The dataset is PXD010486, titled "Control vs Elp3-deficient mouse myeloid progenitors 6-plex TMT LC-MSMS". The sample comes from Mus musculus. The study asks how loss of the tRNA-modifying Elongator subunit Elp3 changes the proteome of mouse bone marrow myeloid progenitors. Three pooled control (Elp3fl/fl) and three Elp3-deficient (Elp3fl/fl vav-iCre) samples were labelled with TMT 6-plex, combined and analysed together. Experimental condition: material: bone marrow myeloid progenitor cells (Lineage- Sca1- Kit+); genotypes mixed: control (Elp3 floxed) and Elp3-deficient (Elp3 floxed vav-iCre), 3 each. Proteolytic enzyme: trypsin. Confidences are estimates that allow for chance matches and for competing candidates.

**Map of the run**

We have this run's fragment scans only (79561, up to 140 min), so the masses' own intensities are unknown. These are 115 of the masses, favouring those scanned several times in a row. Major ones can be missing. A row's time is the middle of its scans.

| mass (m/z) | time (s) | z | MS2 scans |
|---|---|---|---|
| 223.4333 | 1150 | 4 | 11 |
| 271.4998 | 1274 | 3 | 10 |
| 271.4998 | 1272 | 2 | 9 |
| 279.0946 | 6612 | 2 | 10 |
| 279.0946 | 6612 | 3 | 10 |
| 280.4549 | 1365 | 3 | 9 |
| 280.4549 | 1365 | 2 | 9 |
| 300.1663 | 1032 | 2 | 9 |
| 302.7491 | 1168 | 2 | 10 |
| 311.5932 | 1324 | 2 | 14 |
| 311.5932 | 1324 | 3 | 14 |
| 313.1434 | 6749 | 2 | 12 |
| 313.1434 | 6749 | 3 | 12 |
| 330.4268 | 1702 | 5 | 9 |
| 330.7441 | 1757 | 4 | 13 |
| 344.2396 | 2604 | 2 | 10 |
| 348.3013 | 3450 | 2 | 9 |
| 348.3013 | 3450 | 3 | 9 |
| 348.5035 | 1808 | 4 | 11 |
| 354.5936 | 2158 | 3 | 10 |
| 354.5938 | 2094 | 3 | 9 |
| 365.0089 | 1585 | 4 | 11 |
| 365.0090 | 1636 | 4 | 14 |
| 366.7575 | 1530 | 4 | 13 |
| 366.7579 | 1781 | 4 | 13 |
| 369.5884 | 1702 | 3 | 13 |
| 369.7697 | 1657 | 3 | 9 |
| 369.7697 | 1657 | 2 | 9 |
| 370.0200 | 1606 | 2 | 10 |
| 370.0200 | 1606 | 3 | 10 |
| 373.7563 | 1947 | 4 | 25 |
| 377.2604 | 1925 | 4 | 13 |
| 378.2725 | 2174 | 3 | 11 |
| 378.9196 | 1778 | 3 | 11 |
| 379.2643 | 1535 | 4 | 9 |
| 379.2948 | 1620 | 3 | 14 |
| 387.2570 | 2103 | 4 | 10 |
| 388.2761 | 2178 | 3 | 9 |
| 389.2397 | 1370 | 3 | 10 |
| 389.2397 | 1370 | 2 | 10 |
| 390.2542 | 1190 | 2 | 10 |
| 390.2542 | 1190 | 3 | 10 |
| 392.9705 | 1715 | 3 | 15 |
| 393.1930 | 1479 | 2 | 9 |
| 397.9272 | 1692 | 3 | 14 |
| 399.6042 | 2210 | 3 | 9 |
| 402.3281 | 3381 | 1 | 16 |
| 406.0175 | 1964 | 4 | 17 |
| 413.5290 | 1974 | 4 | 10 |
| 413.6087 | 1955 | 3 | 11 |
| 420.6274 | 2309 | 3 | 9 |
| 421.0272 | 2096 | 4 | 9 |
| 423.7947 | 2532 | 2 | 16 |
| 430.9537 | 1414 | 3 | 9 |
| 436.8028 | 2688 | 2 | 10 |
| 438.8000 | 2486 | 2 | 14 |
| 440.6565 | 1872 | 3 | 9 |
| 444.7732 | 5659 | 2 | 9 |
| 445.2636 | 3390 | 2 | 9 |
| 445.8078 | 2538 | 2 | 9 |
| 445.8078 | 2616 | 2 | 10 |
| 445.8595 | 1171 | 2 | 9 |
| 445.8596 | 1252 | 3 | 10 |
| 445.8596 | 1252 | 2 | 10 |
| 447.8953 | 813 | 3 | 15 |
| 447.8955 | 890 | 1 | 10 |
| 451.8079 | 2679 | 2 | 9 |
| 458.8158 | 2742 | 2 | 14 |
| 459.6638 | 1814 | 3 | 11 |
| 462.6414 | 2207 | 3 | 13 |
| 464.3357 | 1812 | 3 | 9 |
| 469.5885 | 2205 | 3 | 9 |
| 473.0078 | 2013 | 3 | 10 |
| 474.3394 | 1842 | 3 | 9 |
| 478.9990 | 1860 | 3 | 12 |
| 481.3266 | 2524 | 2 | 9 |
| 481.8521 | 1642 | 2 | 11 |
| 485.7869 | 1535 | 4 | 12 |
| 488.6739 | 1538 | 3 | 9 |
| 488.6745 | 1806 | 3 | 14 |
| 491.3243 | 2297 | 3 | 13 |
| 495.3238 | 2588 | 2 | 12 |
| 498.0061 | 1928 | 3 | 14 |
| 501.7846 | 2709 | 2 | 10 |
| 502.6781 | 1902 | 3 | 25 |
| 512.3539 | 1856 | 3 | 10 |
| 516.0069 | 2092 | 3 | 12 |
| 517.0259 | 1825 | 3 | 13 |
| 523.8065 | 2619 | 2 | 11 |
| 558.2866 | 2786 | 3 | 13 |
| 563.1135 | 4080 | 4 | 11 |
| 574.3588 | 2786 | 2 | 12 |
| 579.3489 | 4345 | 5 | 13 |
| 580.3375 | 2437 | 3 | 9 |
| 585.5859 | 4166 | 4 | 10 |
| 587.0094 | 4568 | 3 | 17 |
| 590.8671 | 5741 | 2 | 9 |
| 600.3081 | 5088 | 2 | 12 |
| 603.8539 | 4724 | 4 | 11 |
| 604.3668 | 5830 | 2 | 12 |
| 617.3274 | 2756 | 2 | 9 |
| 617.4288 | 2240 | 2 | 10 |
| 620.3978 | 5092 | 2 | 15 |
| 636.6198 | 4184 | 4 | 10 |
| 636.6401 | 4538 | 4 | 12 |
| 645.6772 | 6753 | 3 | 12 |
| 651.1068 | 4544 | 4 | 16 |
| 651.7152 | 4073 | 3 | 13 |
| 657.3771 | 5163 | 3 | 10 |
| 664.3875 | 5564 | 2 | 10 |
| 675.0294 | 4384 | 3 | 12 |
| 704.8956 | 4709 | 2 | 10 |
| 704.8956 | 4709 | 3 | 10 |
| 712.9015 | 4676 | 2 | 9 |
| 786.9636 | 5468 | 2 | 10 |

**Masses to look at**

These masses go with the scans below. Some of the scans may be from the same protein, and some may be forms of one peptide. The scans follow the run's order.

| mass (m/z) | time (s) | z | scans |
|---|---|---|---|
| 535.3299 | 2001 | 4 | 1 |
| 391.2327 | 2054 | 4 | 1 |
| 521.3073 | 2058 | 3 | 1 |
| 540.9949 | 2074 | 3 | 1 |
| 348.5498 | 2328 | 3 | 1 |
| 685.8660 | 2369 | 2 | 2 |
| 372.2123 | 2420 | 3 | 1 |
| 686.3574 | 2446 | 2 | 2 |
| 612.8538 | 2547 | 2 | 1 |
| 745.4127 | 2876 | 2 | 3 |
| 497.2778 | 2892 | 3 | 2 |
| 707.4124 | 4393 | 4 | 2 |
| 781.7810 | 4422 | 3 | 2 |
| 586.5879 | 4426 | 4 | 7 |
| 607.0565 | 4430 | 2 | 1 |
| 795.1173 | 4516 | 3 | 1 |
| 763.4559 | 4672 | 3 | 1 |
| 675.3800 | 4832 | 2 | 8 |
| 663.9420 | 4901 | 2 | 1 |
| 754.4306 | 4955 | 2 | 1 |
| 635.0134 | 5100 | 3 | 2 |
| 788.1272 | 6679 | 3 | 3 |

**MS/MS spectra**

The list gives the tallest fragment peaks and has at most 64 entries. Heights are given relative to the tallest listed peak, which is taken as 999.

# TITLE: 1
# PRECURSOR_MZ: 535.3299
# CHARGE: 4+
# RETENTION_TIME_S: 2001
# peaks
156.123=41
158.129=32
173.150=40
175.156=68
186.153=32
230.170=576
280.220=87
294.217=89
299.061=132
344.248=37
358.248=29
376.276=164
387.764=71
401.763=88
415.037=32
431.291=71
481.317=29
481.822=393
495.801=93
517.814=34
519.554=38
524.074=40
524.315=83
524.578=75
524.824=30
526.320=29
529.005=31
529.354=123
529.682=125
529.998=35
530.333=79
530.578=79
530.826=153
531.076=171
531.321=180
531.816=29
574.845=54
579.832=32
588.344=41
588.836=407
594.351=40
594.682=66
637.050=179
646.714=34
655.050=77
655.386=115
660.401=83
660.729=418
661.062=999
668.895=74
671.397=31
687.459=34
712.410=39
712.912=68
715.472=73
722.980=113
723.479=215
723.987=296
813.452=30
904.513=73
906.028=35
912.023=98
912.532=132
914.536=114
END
Hits: {"(tmt)-K(tmt)QSSTADTQK(tmt)K(tmt)": 0.99}
Protein: Nuclear mitotic apparatus protein 1 (Numa1, E9Q7G0)
Annotated peaks: 230.170 whole tag, 588.836 b7 2+, 481.822 y4 2+, 531.321 b6 2+, 531.076 prec-NH3 4+, 376.276 y1, 530.826 prec-H2O 4+, 495.801 b5 2+, 294.217 b1 2+, 401.763 b3 2+, 530.333 y5-H2O 2+, 668.895 y8 2+, 588.344 b10 3+, 712.410 y9 2+, 579.832 b7-H2O 2+, 358.248 b2 2+

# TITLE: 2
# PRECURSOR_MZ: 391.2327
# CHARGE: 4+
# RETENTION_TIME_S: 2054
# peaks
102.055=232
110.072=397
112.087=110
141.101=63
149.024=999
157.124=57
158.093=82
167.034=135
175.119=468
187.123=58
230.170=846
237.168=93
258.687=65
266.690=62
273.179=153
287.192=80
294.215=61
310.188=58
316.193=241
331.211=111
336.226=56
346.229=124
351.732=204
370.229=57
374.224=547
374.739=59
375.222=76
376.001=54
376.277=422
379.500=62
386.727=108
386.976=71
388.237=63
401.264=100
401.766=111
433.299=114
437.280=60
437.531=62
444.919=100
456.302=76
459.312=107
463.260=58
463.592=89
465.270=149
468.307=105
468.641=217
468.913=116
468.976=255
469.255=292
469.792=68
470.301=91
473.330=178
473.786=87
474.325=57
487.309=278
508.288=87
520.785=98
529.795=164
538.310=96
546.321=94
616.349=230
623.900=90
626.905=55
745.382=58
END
Hits: {"(tmt)-GSLEEEK(tmt)RR": 0.99}
Protein: Nuclear mitotic apparatus protein 1 (Numa1, E9Q7G0)
Annotated peaks: 230.170 whole tag, 374.224 b2, 175.119 y1, 487.309 b3, 316.193 y5 3+, 102.055 imm(E), 616.349 b4, 529.795 y6-NH3 2+, 273.179 y4 3+, 465.270 y5-NH3 2+, 346.229 a2, 112.087 imm(R-NH3), 386.727 prec-H2O 4+, 459.312 a3, 538.310 y6 2+, 473.786 y5 2+, 158.093 y1-NH3, 287.192 b1, 386.976 prec-NH3 4+, 336.226 y3-NH3 2+

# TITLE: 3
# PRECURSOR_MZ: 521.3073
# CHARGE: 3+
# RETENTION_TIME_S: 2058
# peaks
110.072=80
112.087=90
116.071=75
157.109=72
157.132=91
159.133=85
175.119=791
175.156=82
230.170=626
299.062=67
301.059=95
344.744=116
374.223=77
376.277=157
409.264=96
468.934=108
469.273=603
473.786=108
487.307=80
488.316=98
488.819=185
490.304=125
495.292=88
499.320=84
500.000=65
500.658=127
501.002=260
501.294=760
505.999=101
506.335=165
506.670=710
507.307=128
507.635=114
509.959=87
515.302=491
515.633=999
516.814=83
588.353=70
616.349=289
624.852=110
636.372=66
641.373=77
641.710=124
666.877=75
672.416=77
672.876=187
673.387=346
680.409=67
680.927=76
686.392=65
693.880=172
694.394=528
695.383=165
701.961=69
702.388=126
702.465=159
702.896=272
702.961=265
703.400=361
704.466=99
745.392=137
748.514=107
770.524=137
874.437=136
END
The same neutral mass as scan 2, in a different charge state and at about the same time. The peaks in common include that scan's b2, b3, b4, y1 and y5 2+.
Hits: {"(tmt)-GSLEEEK(tmt)RR": 0.98}
Protein: Nuclear mitotic apparatus protein 1 (Numa1, E9Q7G0)
Annotated peaks: 515.633 prec-NH3 3+, 175.119 y1, 230.170 whole tag, 694.394 b8 2+, 515.302 prec-H2O 3+, 616.349 b4, 745.392 b5, 874.437 b6, 344.744 y3 2+, 473.786 y5 2+, 409.264 y4 2+, 112.087 imm(R-NH3), 487.307 b3, 374.223 b2, 157.109 y1-H2O, 588.353 a4

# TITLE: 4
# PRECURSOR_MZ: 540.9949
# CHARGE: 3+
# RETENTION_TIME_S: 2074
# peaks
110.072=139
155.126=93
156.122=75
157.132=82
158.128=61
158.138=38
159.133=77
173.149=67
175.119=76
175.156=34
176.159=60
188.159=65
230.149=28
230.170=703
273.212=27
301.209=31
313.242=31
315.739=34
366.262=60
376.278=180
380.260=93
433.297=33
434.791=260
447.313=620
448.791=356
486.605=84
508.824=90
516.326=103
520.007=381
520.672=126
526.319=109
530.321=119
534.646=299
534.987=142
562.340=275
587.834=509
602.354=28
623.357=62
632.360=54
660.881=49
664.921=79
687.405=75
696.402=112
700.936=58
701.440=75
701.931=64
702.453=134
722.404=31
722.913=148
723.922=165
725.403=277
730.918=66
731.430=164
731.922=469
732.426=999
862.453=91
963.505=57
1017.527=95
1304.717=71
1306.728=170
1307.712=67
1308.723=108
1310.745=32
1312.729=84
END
Hits: {"(tmt)-AK(tmt)THYDAK(tmt)": 0.99}
Protein: Nuclear mitotic apparatus protein 1 (Numa1, E9Q7G0)
Annotated peaks: 230.170 whole tag, 447.313 y2, 587.834 b6 2+, 448.791 b4 2+, 725.403 y4, 562.340 y3, 376.278 y1, 534.987 prec-H2O 3+, 110.072 imm(H), 530.321 b5 2+, 380.260 b3 2+, 862.453 y5, 623.357 b7 2+, 963.505 y6, 660.881 y7 2+, 301.209 b1, 273.212 a1

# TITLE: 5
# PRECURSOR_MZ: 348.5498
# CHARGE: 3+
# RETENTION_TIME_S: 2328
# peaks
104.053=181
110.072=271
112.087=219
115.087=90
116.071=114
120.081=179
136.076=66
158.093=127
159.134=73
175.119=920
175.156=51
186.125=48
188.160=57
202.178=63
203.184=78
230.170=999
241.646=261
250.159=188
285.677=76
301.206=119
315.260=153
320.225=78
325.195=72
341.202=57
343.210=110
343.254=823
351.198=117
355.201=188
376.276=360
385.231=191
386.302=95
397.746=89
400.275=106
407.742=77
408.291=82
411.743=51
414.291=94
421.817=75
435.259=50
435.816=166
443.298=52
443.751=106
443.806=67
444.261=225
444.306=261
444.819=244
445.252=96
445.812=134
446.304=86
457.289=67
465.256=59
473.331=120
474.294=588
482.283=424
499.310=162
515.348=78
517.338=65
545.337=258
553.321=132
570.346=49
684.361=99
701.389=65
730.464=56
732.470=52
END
Hits: {"(tmt)-LMAPARR": 0.90}
Protein: DNA polymerase delta catalytic subunit (Pold1, P52431)
Annotated peaks: 230.170 whole tag, 175.119 y1, 343.254 b1, 474.294 b2, 482.283 y4-NH3, 241.646 y4-NH3 2+, 545.337 b3, 112.087 imm(R-NH3), 385.231 y3-NH3, 250.159 y4 2+, 104.053 imm(M), 499.310 y4, 315.260 a1, 553.321 y5-NH3, 158.093 y1-NH3, 351.198 y6 2+, 684.361 y6-NH3, 446.304 a2, 285.677 y5 2+, 325.195 internal PAR, 517.338 a3, 701.389 y6, 435.259 b6 2+, 570.346 y5

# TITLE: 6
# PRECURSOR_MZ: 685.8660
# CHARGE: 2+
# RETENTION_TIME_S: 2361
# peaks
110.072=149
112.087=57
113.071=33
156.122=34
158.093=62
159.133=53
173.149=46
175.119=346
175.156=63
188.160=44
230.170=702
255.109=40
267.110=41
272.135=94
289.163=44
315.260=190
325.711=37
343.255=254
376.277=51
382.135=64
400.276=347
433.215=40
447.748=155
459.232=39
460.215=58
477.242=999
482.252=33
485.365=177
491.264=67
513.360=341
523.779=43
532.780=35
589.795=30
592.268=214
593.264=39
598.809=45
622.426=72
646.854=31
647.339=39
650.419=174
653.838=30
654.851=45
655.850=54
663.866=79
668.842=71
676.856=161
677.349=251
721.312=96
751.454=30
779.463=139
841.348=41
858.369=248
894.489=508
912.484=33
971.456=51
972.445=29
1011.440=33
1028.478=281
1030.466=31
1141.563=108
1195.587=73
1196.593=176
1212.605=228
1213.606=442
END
Hits: {"(tmt)-LGIHEDSTNR": 0.99}
Protein: Heat shock protein HSP 90-beta (Hsp90ab1, P11499)
Annotated peaks: 477.242 y4, 230.170 whole tag, 894.489 b6, 400.276 b2, 175.119 y1, 513.360 b3, 1028.478 y9, 343.255 b1, 677.349 prec-NH3 2+, 858.369 y7, 592.268 y5, 315.260 a1, 485.365 a3, 650.419 b4, 676.856 prec-H2O 2+, 447.748 b6 2+, 110.072 imm(H), 779.463 b5, 721.312 y6, 272.135 y2-NH3, 622.426 a4, 491.264 b7 2+, 382.135 internal HED, 158.093 y1-NH3, 460.215 y4-NH3, 112.087 imm(R-NH3), 971.456 y8, 598.809 b9 2+, 289.163 y2, 841.348 y7-NH3, 267.110 internal HE, 459.232 y4-H2O, 532.780 b8-H2O 2+

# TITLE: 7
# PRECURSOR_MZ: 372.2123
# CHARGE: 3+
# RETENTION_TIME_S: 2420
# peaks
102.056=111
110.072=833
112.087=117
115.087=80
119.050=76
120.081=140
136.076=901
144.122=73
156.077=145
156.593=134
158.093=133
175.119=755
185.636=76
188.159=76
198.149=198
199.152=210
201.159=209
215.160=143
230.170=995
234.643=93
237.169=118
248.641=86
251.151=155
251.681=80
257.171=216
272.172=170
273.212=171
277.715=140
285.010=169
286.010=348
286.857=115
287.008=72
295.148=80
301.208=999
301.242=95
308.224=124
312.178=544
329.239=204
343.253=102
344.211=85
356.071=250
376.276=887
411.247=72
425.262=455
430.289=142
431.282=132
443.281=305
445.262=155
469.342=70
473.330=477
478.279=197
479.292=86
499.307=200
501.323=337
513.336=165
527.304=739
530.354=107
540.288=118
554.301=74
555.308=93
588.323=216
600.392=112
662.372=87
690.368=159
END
Hits: {"(tmt)-APEYLHR": 0.95}
Protein: Ras GTPase-activating protein-binding protein 2 (G3bp2, P97379)
Annotated peaks: 301.208 b1, 230.170 whole tag, 136.076 imm(Y), 110.072 imm(H), 175.119 y1, 527.304 b3, 312.178 y2, 425.262 y3, 588.323 y4, 499.307 a3, 273.212 a1, 690.368 b4, 251.151 internal LH, 156.593 y2 2+, 158.093 y1-NH3, 112.087 imm(R-NH3), 102.056 imm(E), 662.372 a4, 295.148 y2-NH3

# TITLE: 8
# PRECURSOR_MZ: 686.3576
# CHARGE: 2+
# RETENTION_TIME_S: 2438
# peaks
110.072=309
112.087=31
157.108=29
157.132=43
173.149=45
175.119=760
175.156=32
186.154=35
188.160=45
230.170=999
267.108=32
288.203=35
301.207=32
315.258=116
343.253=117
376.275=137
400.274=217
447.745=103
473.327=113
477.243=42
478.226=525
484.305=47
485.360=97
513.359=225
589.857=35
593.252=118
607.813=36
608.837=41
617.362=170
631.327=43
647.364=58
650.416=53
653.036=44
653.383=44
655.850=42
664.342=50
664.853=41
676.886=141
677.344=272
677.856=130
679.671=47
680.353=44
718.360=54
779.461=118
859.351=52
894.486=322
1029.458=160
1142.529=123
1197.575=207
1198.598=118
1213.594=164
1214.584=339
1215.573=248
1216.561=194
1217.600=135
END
Relative to scan 6, this peptide measures about 0.98 Da heavier. Shared peaks include that scan's b1, b2, b3, b4, b5, b6, b6 2+ and y1. Shifted by that mass: that scan's y4 to 478.226, y5 to 593.252, y7 to 859.351, y9 to 1029.458.
Hits: {"(tmt)-LGIHEDSTN(deam)R": 0.99}
Protein: Heat shock protein HSP 90-beta (Hsp90ab1, P11499)
Annotated peaks: 230.170 whole tag, 175.119 y1, 478.226 y4, 894.486 b6, 110.072 imm(H), 677.344 prec-H2O 2+, 513.359 b3, 400.274 b2, 1029.458 y9, 779.461 b5, 593.252 y5, 343.253 b1, 315.258 a1, 447.745 b6 2+, 485.360 a3, 650.416 b4, 859.351 y7, 267.108 internal HE, 112.087 imm(R-NH3), 157.108 y1-H2O

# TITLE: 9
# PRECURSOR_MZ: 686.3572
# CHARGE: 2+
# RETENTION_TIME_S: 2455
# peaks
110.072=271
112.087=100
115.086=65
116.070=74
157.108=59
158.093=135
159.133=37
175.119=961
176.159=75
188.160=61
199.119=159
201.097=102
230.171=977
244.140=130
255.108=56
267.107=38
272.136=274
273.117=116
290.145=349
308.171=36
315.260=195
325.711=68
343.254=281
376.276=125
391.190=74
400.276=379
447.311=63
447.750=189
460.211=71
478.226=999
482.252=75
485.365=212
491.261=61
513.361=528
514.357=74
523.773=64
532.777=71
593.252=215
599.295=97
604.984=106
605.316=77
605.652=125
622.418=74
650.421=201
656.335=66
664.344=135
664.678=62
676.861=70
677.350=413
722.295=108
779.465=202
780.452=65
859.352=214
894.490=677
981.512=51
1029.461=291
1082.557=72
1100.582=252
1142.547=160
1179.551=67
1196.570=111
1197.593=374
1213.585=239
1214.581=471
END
The same precursor as scan 8 and at about the same time. The peaks in common include scan 8's b5, b6, b6 2+, y1, y4, y5, y7 and y9.
Hits: {"(tmt)-LGIHEDSTN(deam)R": 0.99}
Protein: Heat shock protein HSP 90-beta (Hsp90ab1, P11499)
Annotated peaks: 478.226 y4, 230.171 whole tag, 175.119 y1, 894.490 b6, 513.361 b3, 677.350 prec-H2O 2+, 400.276 b2, 1197.593 b9, 290.145 y2, 1029.461 y9, 343.254 b1, 272.136 y2-H2O, 110.072 imm(H), 593.252 y5, 859.352 y7, 485.365 a3, 779.465 b5, 650.421 b4, 315.260 a1, 447.750 b6 2+, 158.093 y1-NH3, 273.117 y2-NH3, 722.295 y6, 112.087 imm(R-NH3), 599.295 b9 2+, 482.252 b7-H2O 2+, 391.190 y3, 1082.557 b8, 460.211 y4-H2O, 532.777 b8-H2O 2+, 491.261 b7 2+, 157.108 y1-H2O, 981.512 b7, 267.107 internal HE, 308.171 internal GIH

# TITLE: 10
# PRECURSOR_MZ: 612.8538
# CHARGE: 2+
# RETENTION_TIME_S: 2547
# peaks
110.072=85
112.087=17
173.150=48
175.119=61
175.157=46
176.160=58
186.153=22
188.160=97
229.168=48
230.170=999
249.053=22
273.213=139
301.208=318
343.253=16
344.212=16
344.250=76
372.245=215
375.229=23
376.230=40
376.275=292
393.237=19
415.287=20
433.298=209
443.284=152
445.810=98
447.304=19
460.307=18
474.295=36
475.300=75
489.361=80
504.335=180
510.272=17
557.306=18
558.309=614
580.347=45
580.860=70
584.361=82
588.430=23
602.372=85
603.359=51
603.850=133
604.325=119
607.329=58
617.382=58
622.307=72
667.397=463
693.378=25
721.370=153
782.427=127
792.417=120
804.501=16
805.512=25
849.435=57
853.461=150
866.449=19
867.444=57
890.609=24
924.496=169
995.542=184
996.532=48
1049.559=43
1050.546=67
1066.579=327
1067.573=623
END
Hits: {"(tmt)-AAADYAGK(tmt)": 0.99}
Protein: DNA polymerase delta catalytic subunit (Pold1, P52431)
Annotated peaks: 230.170 whole tag, 558.309 b4, 667.397 y4, 301.208 b1, 376.275 y1, 372.245 b2, 433.298 y2, 504.335 y3, 924.496 y7, 721.370 b5, 443.284 b3, 853.461 y6, 273.213 a1, 603.850 prec-H2O 2+, 782.427 y5, 792.417 b6, 344.250 a2, 849.435 b7, 693.378 a5, 415.287 a3

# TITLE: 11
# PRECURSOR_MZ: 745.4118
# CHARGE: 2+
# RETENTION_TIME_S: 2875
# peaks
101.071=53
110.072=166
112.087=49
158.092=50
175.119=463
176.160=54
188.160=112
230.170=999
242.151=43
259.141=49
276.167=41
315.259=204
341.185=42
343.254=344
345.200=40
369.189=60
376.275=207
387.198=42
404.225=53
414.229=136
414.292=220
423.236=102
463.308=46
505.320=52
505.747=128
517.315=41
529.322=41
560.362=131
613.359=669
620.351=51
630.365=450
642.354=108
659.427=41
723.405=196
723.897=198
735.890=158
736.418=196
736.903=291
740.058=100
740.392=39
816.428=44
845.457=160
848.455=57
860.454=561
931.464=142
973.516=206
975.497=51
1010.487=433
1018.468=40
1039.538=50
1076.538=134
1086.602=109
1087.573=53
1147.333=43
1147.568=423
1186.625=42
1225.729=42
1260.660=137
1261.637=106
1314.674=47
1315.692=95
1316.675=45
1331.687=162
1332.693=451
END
Hits: {"(tmt)-LATDNTQLQTR": 0.99}
Protein: Nuclear mitotic apparatus protein 1 (Numa1, E9Q7G0)
Annotated peaks: 230.170 whole tag, 860.454 y7, 175.119 y1, 630.365 b4, 1147.568 y10, 343.254 b1, 736.903 prec-NH3 2+, 414.292 b2, 973.516 b7, 315.259 a1, 845.457 b6, 1076.538 y9, 1086.602 b8, 404.225 y3, 101.071 imm(Q), 158.092 y1-NH3, 259.141 y2-NH3, 112.087 imm(R-NH3), 242.151 internal QL, 387.198 y3-NH3, 276.167 y2, 517.315 y4

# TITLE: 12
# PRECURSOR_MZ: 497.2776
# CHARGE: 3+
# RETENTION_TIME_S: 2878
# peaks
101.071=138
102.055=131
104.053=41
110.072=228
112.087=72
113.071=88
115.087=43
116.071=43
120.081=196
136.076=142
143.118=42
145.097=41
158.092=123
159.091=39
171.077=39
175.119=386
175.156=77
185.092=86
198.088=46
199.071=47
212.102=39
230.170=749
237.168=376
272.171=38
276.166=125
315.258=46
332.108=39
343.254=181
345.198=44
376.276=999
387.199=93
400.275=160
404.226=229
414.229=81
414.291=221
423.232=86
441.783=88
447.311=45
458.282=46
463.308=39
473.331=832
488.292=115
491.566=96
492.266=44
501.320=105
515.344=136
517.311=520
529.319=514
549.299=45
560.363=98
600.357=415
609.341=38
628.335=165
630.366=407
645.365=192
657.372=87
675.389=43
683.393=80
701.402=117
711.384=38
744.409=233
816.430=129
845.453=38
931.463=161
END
The same neutral mass as scan 11, at another charge and at about the same time. Shared peaks include scan 11's b1, b2, b4, b6, y1, y2, y3 and y4.
Hits: {"(tmt)-LATDNTQLQTR": 0.99}
Protein: Nuclear mitotic apparatus protein 1 (Numa1, E9Q7G0)
Annotated peaks: 230.170 whole tag, 517.311 y4, 630.366 b4, 175.119 y1, 744.409 b5, 404.226 y3, 414.291 b2, 645.365 y5, 343.254 b1, 628.335 y5-NH3, 101.071 imm(Q), 515.344 b3, 276.166 y2, 158.092 y1-NH3, 387.199 y3-NH3, 112.087 imm(R-NH3), 315.258 a1, 845.453 b6

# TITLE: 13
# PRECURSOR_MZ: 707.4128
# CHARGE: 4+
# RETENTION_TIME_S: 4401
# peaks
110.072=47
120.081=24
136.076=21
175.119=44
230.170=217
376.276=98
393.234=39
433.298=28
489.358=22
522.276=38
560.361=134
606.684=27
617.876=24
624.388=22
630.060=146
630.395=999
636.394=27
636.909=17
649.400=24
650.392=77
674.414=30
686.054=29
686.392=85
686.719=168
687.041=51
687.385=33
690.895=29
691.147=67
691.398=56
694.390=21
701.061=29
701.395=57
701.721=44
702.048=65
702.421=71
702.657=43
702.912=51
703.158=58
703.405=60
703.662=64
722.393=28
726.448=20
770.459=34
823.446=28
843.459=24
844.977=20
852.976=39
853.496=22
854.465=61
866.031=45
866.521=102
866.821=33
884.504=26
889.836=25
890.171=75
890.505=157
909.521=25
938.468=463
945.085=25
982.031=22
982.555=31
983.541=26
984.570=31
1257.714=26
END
Hits: {"(tmt)-YESLTDPSK(tmt)LDSGK(tmt)ELK(tmt)": 0.99}
Protein: Heat shock protein HSP 90-beta (Hsp90ab1, P11499)
Annotated peaks: 630.395 y11 3+, 938.468 b6, 230.170 whole tag, 560.361 y6 2+, 376.276 y1, 702.421 y13 3+, 854.465 b11 2+, 703.405 prec-NH3 4+ isotope, 703.158 prec-NH3 4+, 702.912 prec-H2O 4+, 393.234 b1, 522.276 b2, 770.459 internal PSK(tmt)LD, 674.414 y8 2+, 823.446 b5, 722.393 b4, 945.085 y11 2+, 617.876 y7 2+, 489.358 y2, 136.076 imm(Y)

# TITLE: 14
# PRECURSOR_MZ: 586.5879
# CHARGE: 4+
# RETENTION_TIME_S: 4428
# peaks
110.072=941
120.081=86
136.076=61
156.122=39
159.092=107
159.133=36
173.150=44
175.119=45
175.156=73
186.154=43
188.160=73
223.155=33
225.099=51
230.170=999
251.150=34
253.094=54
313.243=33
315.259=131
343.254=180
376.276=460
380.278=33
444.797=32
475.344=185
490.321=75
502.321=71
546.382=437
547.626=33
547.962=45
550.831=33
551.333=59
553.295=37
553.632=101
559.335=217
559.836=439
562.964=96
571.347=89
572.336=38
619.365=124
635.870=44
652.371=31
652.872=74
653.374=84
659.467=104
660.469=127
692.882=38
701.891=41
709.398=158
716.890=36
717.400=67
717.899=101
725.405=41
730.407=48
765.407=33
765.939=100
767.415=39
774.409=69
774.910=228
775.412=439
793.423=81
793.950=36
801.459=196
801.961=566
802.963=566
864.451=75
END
Hits: {"(tmt)-K(tmt)SLTNDWEDHLAVK(tmt)": 0.99}
Protein: Heat shock protein HSP 90-beta (Hsp90ab1, P11499)
Annotated peaks: 230.170 whole tag, 110.072 imm(H), 376.276 y1, 546.382 y3, 559.335 b6 2+, 475.344 y2, 159.092 imm(W), 659.467 y4, 774.409 b9 2+, 716.890 b8 2+, 765.407 b9-H2O 2+, 444.797 b4 2+, 652.371 b7 2+

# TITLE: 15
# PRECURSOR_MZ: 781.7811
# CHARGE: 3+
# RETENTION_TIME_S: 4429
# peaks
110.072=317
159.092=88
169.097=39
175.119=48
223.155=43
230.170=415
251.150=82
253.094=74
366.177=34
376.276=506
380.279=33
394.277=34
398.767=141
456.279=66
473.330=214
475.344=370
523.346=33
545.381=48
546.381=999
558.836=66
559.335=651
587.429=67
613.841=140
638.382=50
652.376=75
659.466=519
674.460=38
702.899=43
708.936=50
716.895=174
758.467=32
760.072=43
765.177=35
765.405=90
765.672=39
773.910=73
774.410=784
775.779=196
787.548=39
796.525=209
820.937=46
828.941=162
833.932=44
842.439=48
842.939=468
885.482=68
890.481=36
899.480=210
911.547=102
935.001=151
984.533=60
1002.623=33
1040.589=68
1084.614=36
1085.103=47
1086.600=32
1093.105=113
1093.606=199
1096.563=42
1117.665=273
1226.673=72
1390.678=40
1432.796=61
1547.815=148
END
Same neutral mass as scan 14, at another charge and at about the same time. The peaks in common include scan 14's b6 2+, b7 2+, b8 2+, b9 2+, y1, y2, y3 and y4.
Hits: {"(tmt)-K(tmt)SLTNDWEDHLAVK(tmt)": 0.99}
Protein: Heat shock protein HSP 90-beta (Hsp90ab1, P11499)
Annotated peaks: 546.381 y3, 774.410 b9 2+, 559.335 b6 2+, 659.466 y4, 376.276 y1, 842.939 b10 2+, 230.170 whole tag, 475.344 y2, 110.072 imm(H), 1117.665 b6, 899.480 b11 2+, 796.525 y5, 775.779 prec-H2O 3+, 716.895 b8 2+, 935.001 b12 2+, 1547.815 b9, 398.767 y5 2+, 613.841 y8 2+, 911.547 y6, 765.405 b9-H2O 2+, 159.092 imm(W), 251.150 internal HL, 652.376 b7 2+, 253.094 internal DH, 1226.673 y8, 1040.589 y7, 587.429 b1, 456.279 y6 2+, 1432.796 b8, 984.533 b13 2+, 833.932 b10-H2O 2+, 223.155 internal HL-CO, 787.548 b3, 674.460 b2, 890.481 b11-H2O 2+, 366.177 internal DHL, 394.277 b3 2+

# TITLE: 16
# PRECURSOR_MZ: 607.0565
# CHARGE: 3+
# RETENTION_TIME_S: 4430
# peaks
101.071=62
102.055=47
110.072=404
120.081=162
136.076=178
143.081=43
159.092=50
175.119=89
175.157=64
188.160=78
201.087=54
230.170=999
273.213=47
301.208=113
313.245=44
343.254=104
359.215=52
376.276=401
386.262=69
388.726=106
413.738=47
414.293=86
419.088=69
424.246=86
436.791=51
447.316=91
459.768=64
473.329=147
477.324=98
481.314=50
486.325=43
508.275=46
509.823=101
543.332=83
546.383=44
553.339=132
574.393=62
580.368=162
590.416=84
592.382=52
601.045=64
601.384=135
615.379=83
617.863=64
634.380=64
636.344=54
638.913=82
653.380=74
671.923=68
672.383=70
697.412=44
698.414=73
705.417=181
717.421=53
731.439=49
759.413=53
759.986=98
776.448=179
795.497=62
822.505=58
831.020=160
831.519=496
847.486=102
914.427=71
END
Hits: {"(tmt)-ALEESLK(tmt)ITK(tmt)": 0.99}
Protein: Nuclear mitotic apparatus protein 1 (Numa1, E9Q7G0)
Annotated peaks: 230.170 whole tag, 376.276 y1, 601.384 prec-NH3 3+, 301.208 b1, 477.324 y2, 759.986 y9 2+, 414.293 b2, 590.416 y3, 543.332 b3, 615.379 b7 2+, 638.913 y7 2+, 672.383 b4, 671.923 b8 2+, 601.045 prec-H2O 3+, 574.393 y6 2+, 759.413 b5, 102.055 imm(E), 273.213 a1

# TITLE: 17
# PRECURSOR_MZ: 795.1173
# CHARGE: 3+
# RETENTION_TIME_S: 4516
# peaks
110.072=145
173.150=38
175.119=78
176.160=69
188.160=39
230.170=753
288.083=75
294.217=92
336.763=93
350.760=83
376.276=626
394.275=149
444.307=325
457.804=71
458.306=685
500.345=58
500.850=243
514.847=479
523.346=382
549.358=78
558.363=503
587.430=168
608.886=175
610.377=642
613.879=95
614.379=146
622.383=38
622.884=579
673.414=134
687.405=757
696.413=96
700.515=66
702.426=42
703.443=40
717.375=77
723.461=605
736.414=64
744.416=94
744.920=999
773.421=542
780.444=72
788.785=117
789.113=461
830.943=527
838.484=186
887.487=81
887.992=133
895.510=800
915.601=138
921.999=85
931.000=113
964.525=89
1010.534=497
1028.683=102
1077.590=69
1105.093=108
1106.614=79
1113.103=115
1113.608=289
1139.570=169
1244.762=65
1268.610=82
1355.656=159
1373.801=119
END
Hits: {"(tmt)-K(tmt)ISQLSEEN(deam)GDLSFK(tmt)": 0.99}
Protein: Nuclear mitotic apparatus protein 1 (Numa1, E9Q7G0)
Annotated peaks: 744.920 b9 2+, 895.510 y6, 687.405 b8 2+, 230.170 whole tag, 458.306 b4 2+, 610.377 y3, 376.276 y1, 723.461 y4, 622.884 b7 2+, 773.421 b10 2+, 830.943 b11 2+, 558.363 b6 2+, 1010.534 y7, 514.847 b5 2+, 789.113 prec-H2O 3+, 523.346 y2, 838.484 y5, 1139.570 y8, 587.430 b1, 1355.656 y10, 394.275 b3 2+, 915.601 b4, 887.992 b12 2+ isotope, 1373.801 b8, 931.000 b13 2+, 1028.683 b5, 613.879 b7-H2O 2+, 294.217 b1 2+, 921.999 b13-H2O 2+, 350.760 b2 2+, 1268.610 y9, 887.487 b12 2+, 549.358 b6-H2O 2+, 288.083 internal N(deam)GD, 700.515 b2, 1244.762 b7, 736.414 b9-NH3 2+

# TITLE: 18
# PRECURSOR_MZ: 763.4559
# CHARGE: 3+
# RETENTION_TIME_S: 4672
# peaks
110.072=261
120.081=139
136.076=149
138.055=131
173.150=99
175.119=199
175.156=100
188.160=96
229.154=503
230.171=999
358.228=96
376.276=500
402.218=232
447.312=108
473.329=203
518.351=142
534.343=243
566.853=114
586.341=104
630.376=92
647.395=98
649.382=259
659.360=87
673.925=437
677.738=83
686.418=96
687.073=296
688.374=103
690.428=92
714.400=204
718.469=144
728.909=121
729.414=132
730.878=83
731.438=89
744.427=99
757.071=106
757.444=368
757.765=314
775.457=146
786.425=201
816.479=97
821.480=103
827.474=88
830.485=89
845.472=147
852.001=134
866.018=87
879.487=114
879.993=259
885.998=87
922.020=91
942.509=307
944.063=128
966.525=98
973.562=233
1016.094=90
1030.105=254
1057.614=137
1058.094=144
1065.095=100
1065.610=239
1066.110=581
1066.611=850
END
Hits: {"(tmt)-GDALQLDTLK(tmt)QEAAK(tmt)": 0.99}
Protein: Nuclear mitotic apparatus protein 1 (Numa1, E9Q7G0)
Annotated peaks: 230.171 whole tag, 376.276 y1, 673.925 y8 2+, 757.444 b10 2+, 757.765 prec-NH3 3+, 942.509 b7, 402.218 b2, 714.400 b5, 775.457 y5, 518.351 y3, 852.001 y11 2+, 944.063 y13 2+, 566.853 y6 2+, 447.312 y2, 586.341 b4, 821.480 b11 2+, 647.395 y4, 630.376 y4-NH3, 731.438 y9 2+, 827.474 b6, 885.998 b12 2+

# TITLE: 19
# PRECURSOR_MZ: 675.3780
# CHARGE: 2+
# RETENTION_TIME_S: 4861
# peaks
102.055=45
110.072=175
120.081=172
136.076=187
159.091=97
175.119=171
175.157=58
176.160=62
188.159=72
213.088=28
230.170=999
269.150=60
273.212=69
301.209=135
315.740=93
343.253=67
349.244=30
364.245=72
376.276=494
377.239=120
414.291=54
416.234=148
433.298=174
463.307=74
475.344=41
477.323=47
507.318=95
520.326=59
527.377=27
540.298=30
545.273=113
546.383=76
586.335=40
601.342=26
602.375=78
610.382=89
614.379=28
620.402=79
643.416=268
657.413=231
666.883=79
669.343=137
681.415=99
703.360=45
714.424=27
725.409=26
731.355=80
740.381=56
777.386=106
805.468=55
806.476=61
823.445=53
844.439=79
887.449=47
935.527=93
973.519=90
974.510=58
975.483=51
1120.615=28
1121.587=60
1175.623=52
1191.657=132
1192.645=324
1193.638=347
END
Hits: {"(tmt)-FYEAFSK(tmt)": 0.99}
Protein: Heat shock protein HSP 90-beta (Hsp90ab1, P11499)
Annotated peaks: 230.170 whole tag, 376.276 y1, 136.076 imm(Y), 120.081 imm(F), 669.343 b3, 377.239 b1, 681.415 y4, 973.519 y6, 610.382 y3, 463.307 y2, 740.381 b4, 887.449 b5, 102.055 imm(E), 349.244 a1, 540.298 b2

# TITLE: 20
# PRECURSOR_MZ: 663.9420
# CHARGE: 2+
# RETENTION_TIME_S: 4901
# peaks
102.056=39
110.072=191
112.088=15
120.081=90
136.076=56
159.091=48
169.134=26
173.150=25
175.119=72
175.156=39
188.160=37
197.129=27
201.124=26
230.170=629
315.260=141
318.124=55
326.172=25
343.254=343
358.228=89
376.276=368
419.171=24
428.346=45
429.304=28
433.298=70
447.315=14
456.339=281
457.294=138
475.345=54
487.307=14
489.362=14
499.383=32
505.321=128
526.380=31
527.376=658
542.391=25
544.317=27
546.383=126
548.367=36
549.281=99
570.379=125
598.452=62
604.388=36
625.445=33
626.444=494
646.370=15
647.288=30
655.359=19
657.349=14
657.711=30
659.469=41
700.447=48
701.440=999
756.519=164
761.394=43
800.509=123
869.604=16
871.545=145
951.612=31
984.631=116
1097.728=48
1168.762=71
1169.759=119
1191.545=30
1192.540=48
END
Hits: {"(tmt)-LLAVPVEK(tmt)": 0.99}
Protein: WD repeat and HMG-box DNA-binding protein 1 (Wdhd1, P59328)
Annotated peaks: 701.440 y4, 527.376 b3, 230.170 whole tag, 626.444 b4, 376.276 y1, 343.254 b1, 456.339 b2, 871.545 y6, 315.260 a1, 505.321 y2, 800.509 y5, 984.631 y7, 598.452 a4, 428.346 a2, 102.056 imm(E), 604.388 y3, 499.383 a3, 951.612 b7, 197.129 internal VP, 169.134 internal VP-CO, 326.172 internal PVE, 487.307 y2-H2O

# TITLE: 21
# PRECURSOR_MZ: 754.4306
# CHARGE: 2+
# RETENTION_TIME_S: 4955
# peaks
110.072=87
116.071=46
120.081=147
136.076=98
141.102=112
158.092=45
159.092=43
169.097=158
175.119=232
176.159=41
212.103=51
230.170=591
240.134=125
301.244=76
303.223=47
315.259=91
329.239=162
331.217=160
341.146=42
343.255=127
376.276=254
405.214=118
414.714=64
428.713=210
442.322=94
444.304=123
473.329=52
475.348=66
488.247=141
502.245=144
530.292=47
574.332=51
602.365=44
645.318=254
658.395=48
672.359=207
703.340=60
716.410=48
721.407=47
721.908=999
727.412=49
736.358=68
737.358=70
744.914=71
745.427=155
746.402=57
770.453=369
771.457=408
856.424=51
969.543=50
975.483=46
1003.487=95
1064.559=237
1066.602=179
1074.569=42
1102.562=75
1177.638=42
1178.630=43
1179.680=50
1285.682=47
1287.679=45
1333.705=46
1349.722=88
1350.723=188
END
Hits: {"(tmt)-TLPLC(cam)YGSIVR": 0.90}
Protein: Structural maintenance of chromosomes flexible hinge domain-containing protein 1 (Smchd1, Q6P5D8)
Annotated peaks: 230.170 whole tag, 1064.559 y9, 175.119 y1, 331.217 b1, 745.427 prec-H2O 2+, 444.304 b2, 136.076 imm(Y), 303.223 a1, 158.092 y1-NH3, 1177.638 y10

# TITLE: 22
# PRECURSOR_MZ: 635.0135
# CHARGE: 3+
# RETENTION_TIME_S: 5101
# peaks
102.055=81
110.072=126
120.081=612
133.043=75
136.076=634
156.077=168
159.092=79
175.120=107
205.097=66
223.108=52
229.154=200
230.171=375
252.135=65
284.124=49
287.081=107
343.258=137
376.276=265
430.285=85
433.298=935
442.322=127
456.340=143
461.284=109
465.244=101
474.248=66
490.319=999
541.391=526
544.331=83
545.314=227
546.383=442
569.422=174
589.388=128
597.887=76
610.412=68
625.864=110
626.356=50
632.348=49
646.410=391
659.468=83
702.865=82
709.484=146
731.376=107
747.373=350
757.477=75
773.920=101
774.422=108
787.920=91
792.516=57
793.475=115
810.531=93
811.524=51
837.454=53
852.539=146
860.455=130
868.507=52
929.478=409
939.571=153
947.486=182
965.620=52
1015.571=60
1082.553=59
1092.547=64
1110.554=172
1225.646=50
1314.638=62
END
Hits: {"(tmt)-SLN(deam)SDISYFGVGGK(tmt)": 0.98}
Protein: Structural maintenance of chromosomes flexible hinge domain-containing protein 1 (Smchd1, Q6P5D8)
Annotated peaks: 490.319 y3, 433.298 y2, 136.076 imm(Y), 120.081 imm(F), 929.478 b7-H2O, 646.410 y5, 230.171 whole tag, 747.373 b5, 376.276 y1, 545.314 b3, 947.486 b7, 1110.554 b8, 860.455 b6, 589.388 y4, 793.475 y6, 430.285 b2, 205.097 internal FG, 1092.547 b8-H2O, 1314.638 b10, 1082.553 a8, 632.348 b4

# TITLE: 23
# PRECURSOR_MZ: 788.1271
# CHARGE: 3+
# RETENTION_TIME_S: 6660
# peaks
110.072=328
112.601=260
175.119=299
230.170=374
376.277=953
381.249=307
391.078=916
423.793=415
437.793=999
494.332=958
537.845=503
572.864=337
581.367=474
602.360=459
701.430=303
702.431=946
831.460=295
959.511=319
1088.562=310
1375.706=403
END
Hits: {"(tmt)-K(tmt)SSLISSLEEEVSILNR": 0.99}
Protein: Nuclear mitotic apparatus protein 1 (Numa1, E9Q7G0)
Annotated peaks: 437.793 b4 2+, 494.332 b5 2+, 702.431 b9 2+, 537.845 b6 2+, 581.367 b7 2+, 602.360 y5, 1375.706 y12, 230.170 whole tag, 959.511 y8, 1088.562 y9, 381.249 b3 2+, 701.430 y6, 175.119 y1, 831.460 b11 2+

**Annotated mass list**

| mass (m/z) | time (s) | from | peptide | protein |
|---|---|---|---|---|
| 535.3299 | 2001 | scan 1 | (tmt)-K(tmt)QSSTADTQK(tmt)K(tmt) | Numa1 |
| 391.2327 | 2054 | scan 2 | (tmt)-GSLEEEK(tmt)RR | Numa1 |
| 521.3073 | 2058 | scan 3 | (tmt)-GSLEEEK(tmt)RR | Numa1 |
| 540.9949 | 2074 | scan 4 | (tmt)-AK(tmt)THYDAK(tmt) | Numa1 |
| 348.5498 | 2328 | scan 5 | (tmt)-LMAPARR | Pold1 |
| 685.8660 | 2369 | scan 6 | (tmt)-LGIHEDSTNR | Hsp90ab1 |
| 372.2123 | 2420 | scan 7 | (tmt)-APEYLHR | G3bp2 |
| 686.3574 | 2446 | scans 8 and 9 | (tmt)-LGIHEDSTN(deam)R | Hsp90ab1 |
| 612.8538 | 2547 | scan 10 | (tmt)-AAADYAGK(tmt) | Pold1 |
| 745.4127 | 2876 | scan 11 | (tmt)-LATDNTQLQTR | Numa1 |
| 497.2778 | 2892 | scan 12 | (tmt)-LATDNTQLQTR | Numa1 |
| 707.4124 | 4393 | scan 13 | (tmt)-YESLTDPSK(tmt)LDSGK(tmt)ELK(tmt) | Hsp90ab1 |
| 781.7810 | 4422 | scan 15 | (tmt)-K(tmt)SLTNDWEDHLAVK(tmt) | Hsp90ab1 |
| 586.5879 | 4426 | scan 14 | (tmt)-K(tmt)SLTNDWEDHLAVK(tmt) | Hsp90ab1 |
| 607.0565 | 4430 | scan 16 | (tmt)-ALEESLK(tmt)ITK(tmt) | Numa1 |
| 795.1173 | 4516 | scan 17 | (tmt)-K(tmt)ISQLSEEN(deam)GDLSFK(tmt) | Numa1 |
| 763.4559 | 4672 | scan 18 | (tmt)-GDALQLDTLK(tmt)QEAAK(tmt) | Numa1 |
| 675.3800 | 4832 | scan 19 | (tmt)-FYEAFSK(tmt) | Hsp90ab1 |
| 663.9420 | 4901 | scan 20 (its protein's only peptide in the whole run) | (tmt)-LLAVPVEK(tmt) | Wdhd1 (rests on one peptide) |
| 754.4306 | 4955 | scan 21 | (tmt)-TLPLC(cam)YGSIVR | Smchd1 |
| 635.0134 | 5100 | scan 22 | (tmt)-SLN(deam)SDISYFGVGGK(tmt) | Smchd1 |
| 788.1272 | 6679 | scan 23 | (tmt)-K(tmt)SSLISSLEEEVSILNR | Numa1 |

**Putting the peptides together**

- Scans 1, 2, 3, 4, 11, 12, 16, 17, 18 and 23: 8 peptides of Nuclear mitotic apparatus protein 1 (Numa1, E9Q7G0). These scans cover residues 310-324, 408-433, 700-718, 1219-1235, 1599-1606 and 2006-2016 of its 2094 residues.
- Scans 5 and 10: 2 peptides of DNA polymerase delta catalytic subunit (Pold1, P52431). These scans cover residues 217-223 and 888-895 of its 1105 residues.
- Scans 6, 8, 9, 13, 14, 15 and 19: 4 peptides of Heat shock protein HSP 90-beta (Hsp90ab1, P11499). These scans cover residues 56-72, 306-319, 429-435 and 439-448 of its 724 residues.
- Scans 21 and 22: 2 peptides of Structural maintenance of chromosomes flexible hinge domain-containing protein 1 (Smchd1, Q6P5D8). These scans cover residues 227-240 and 620-630 of its 2007 residues.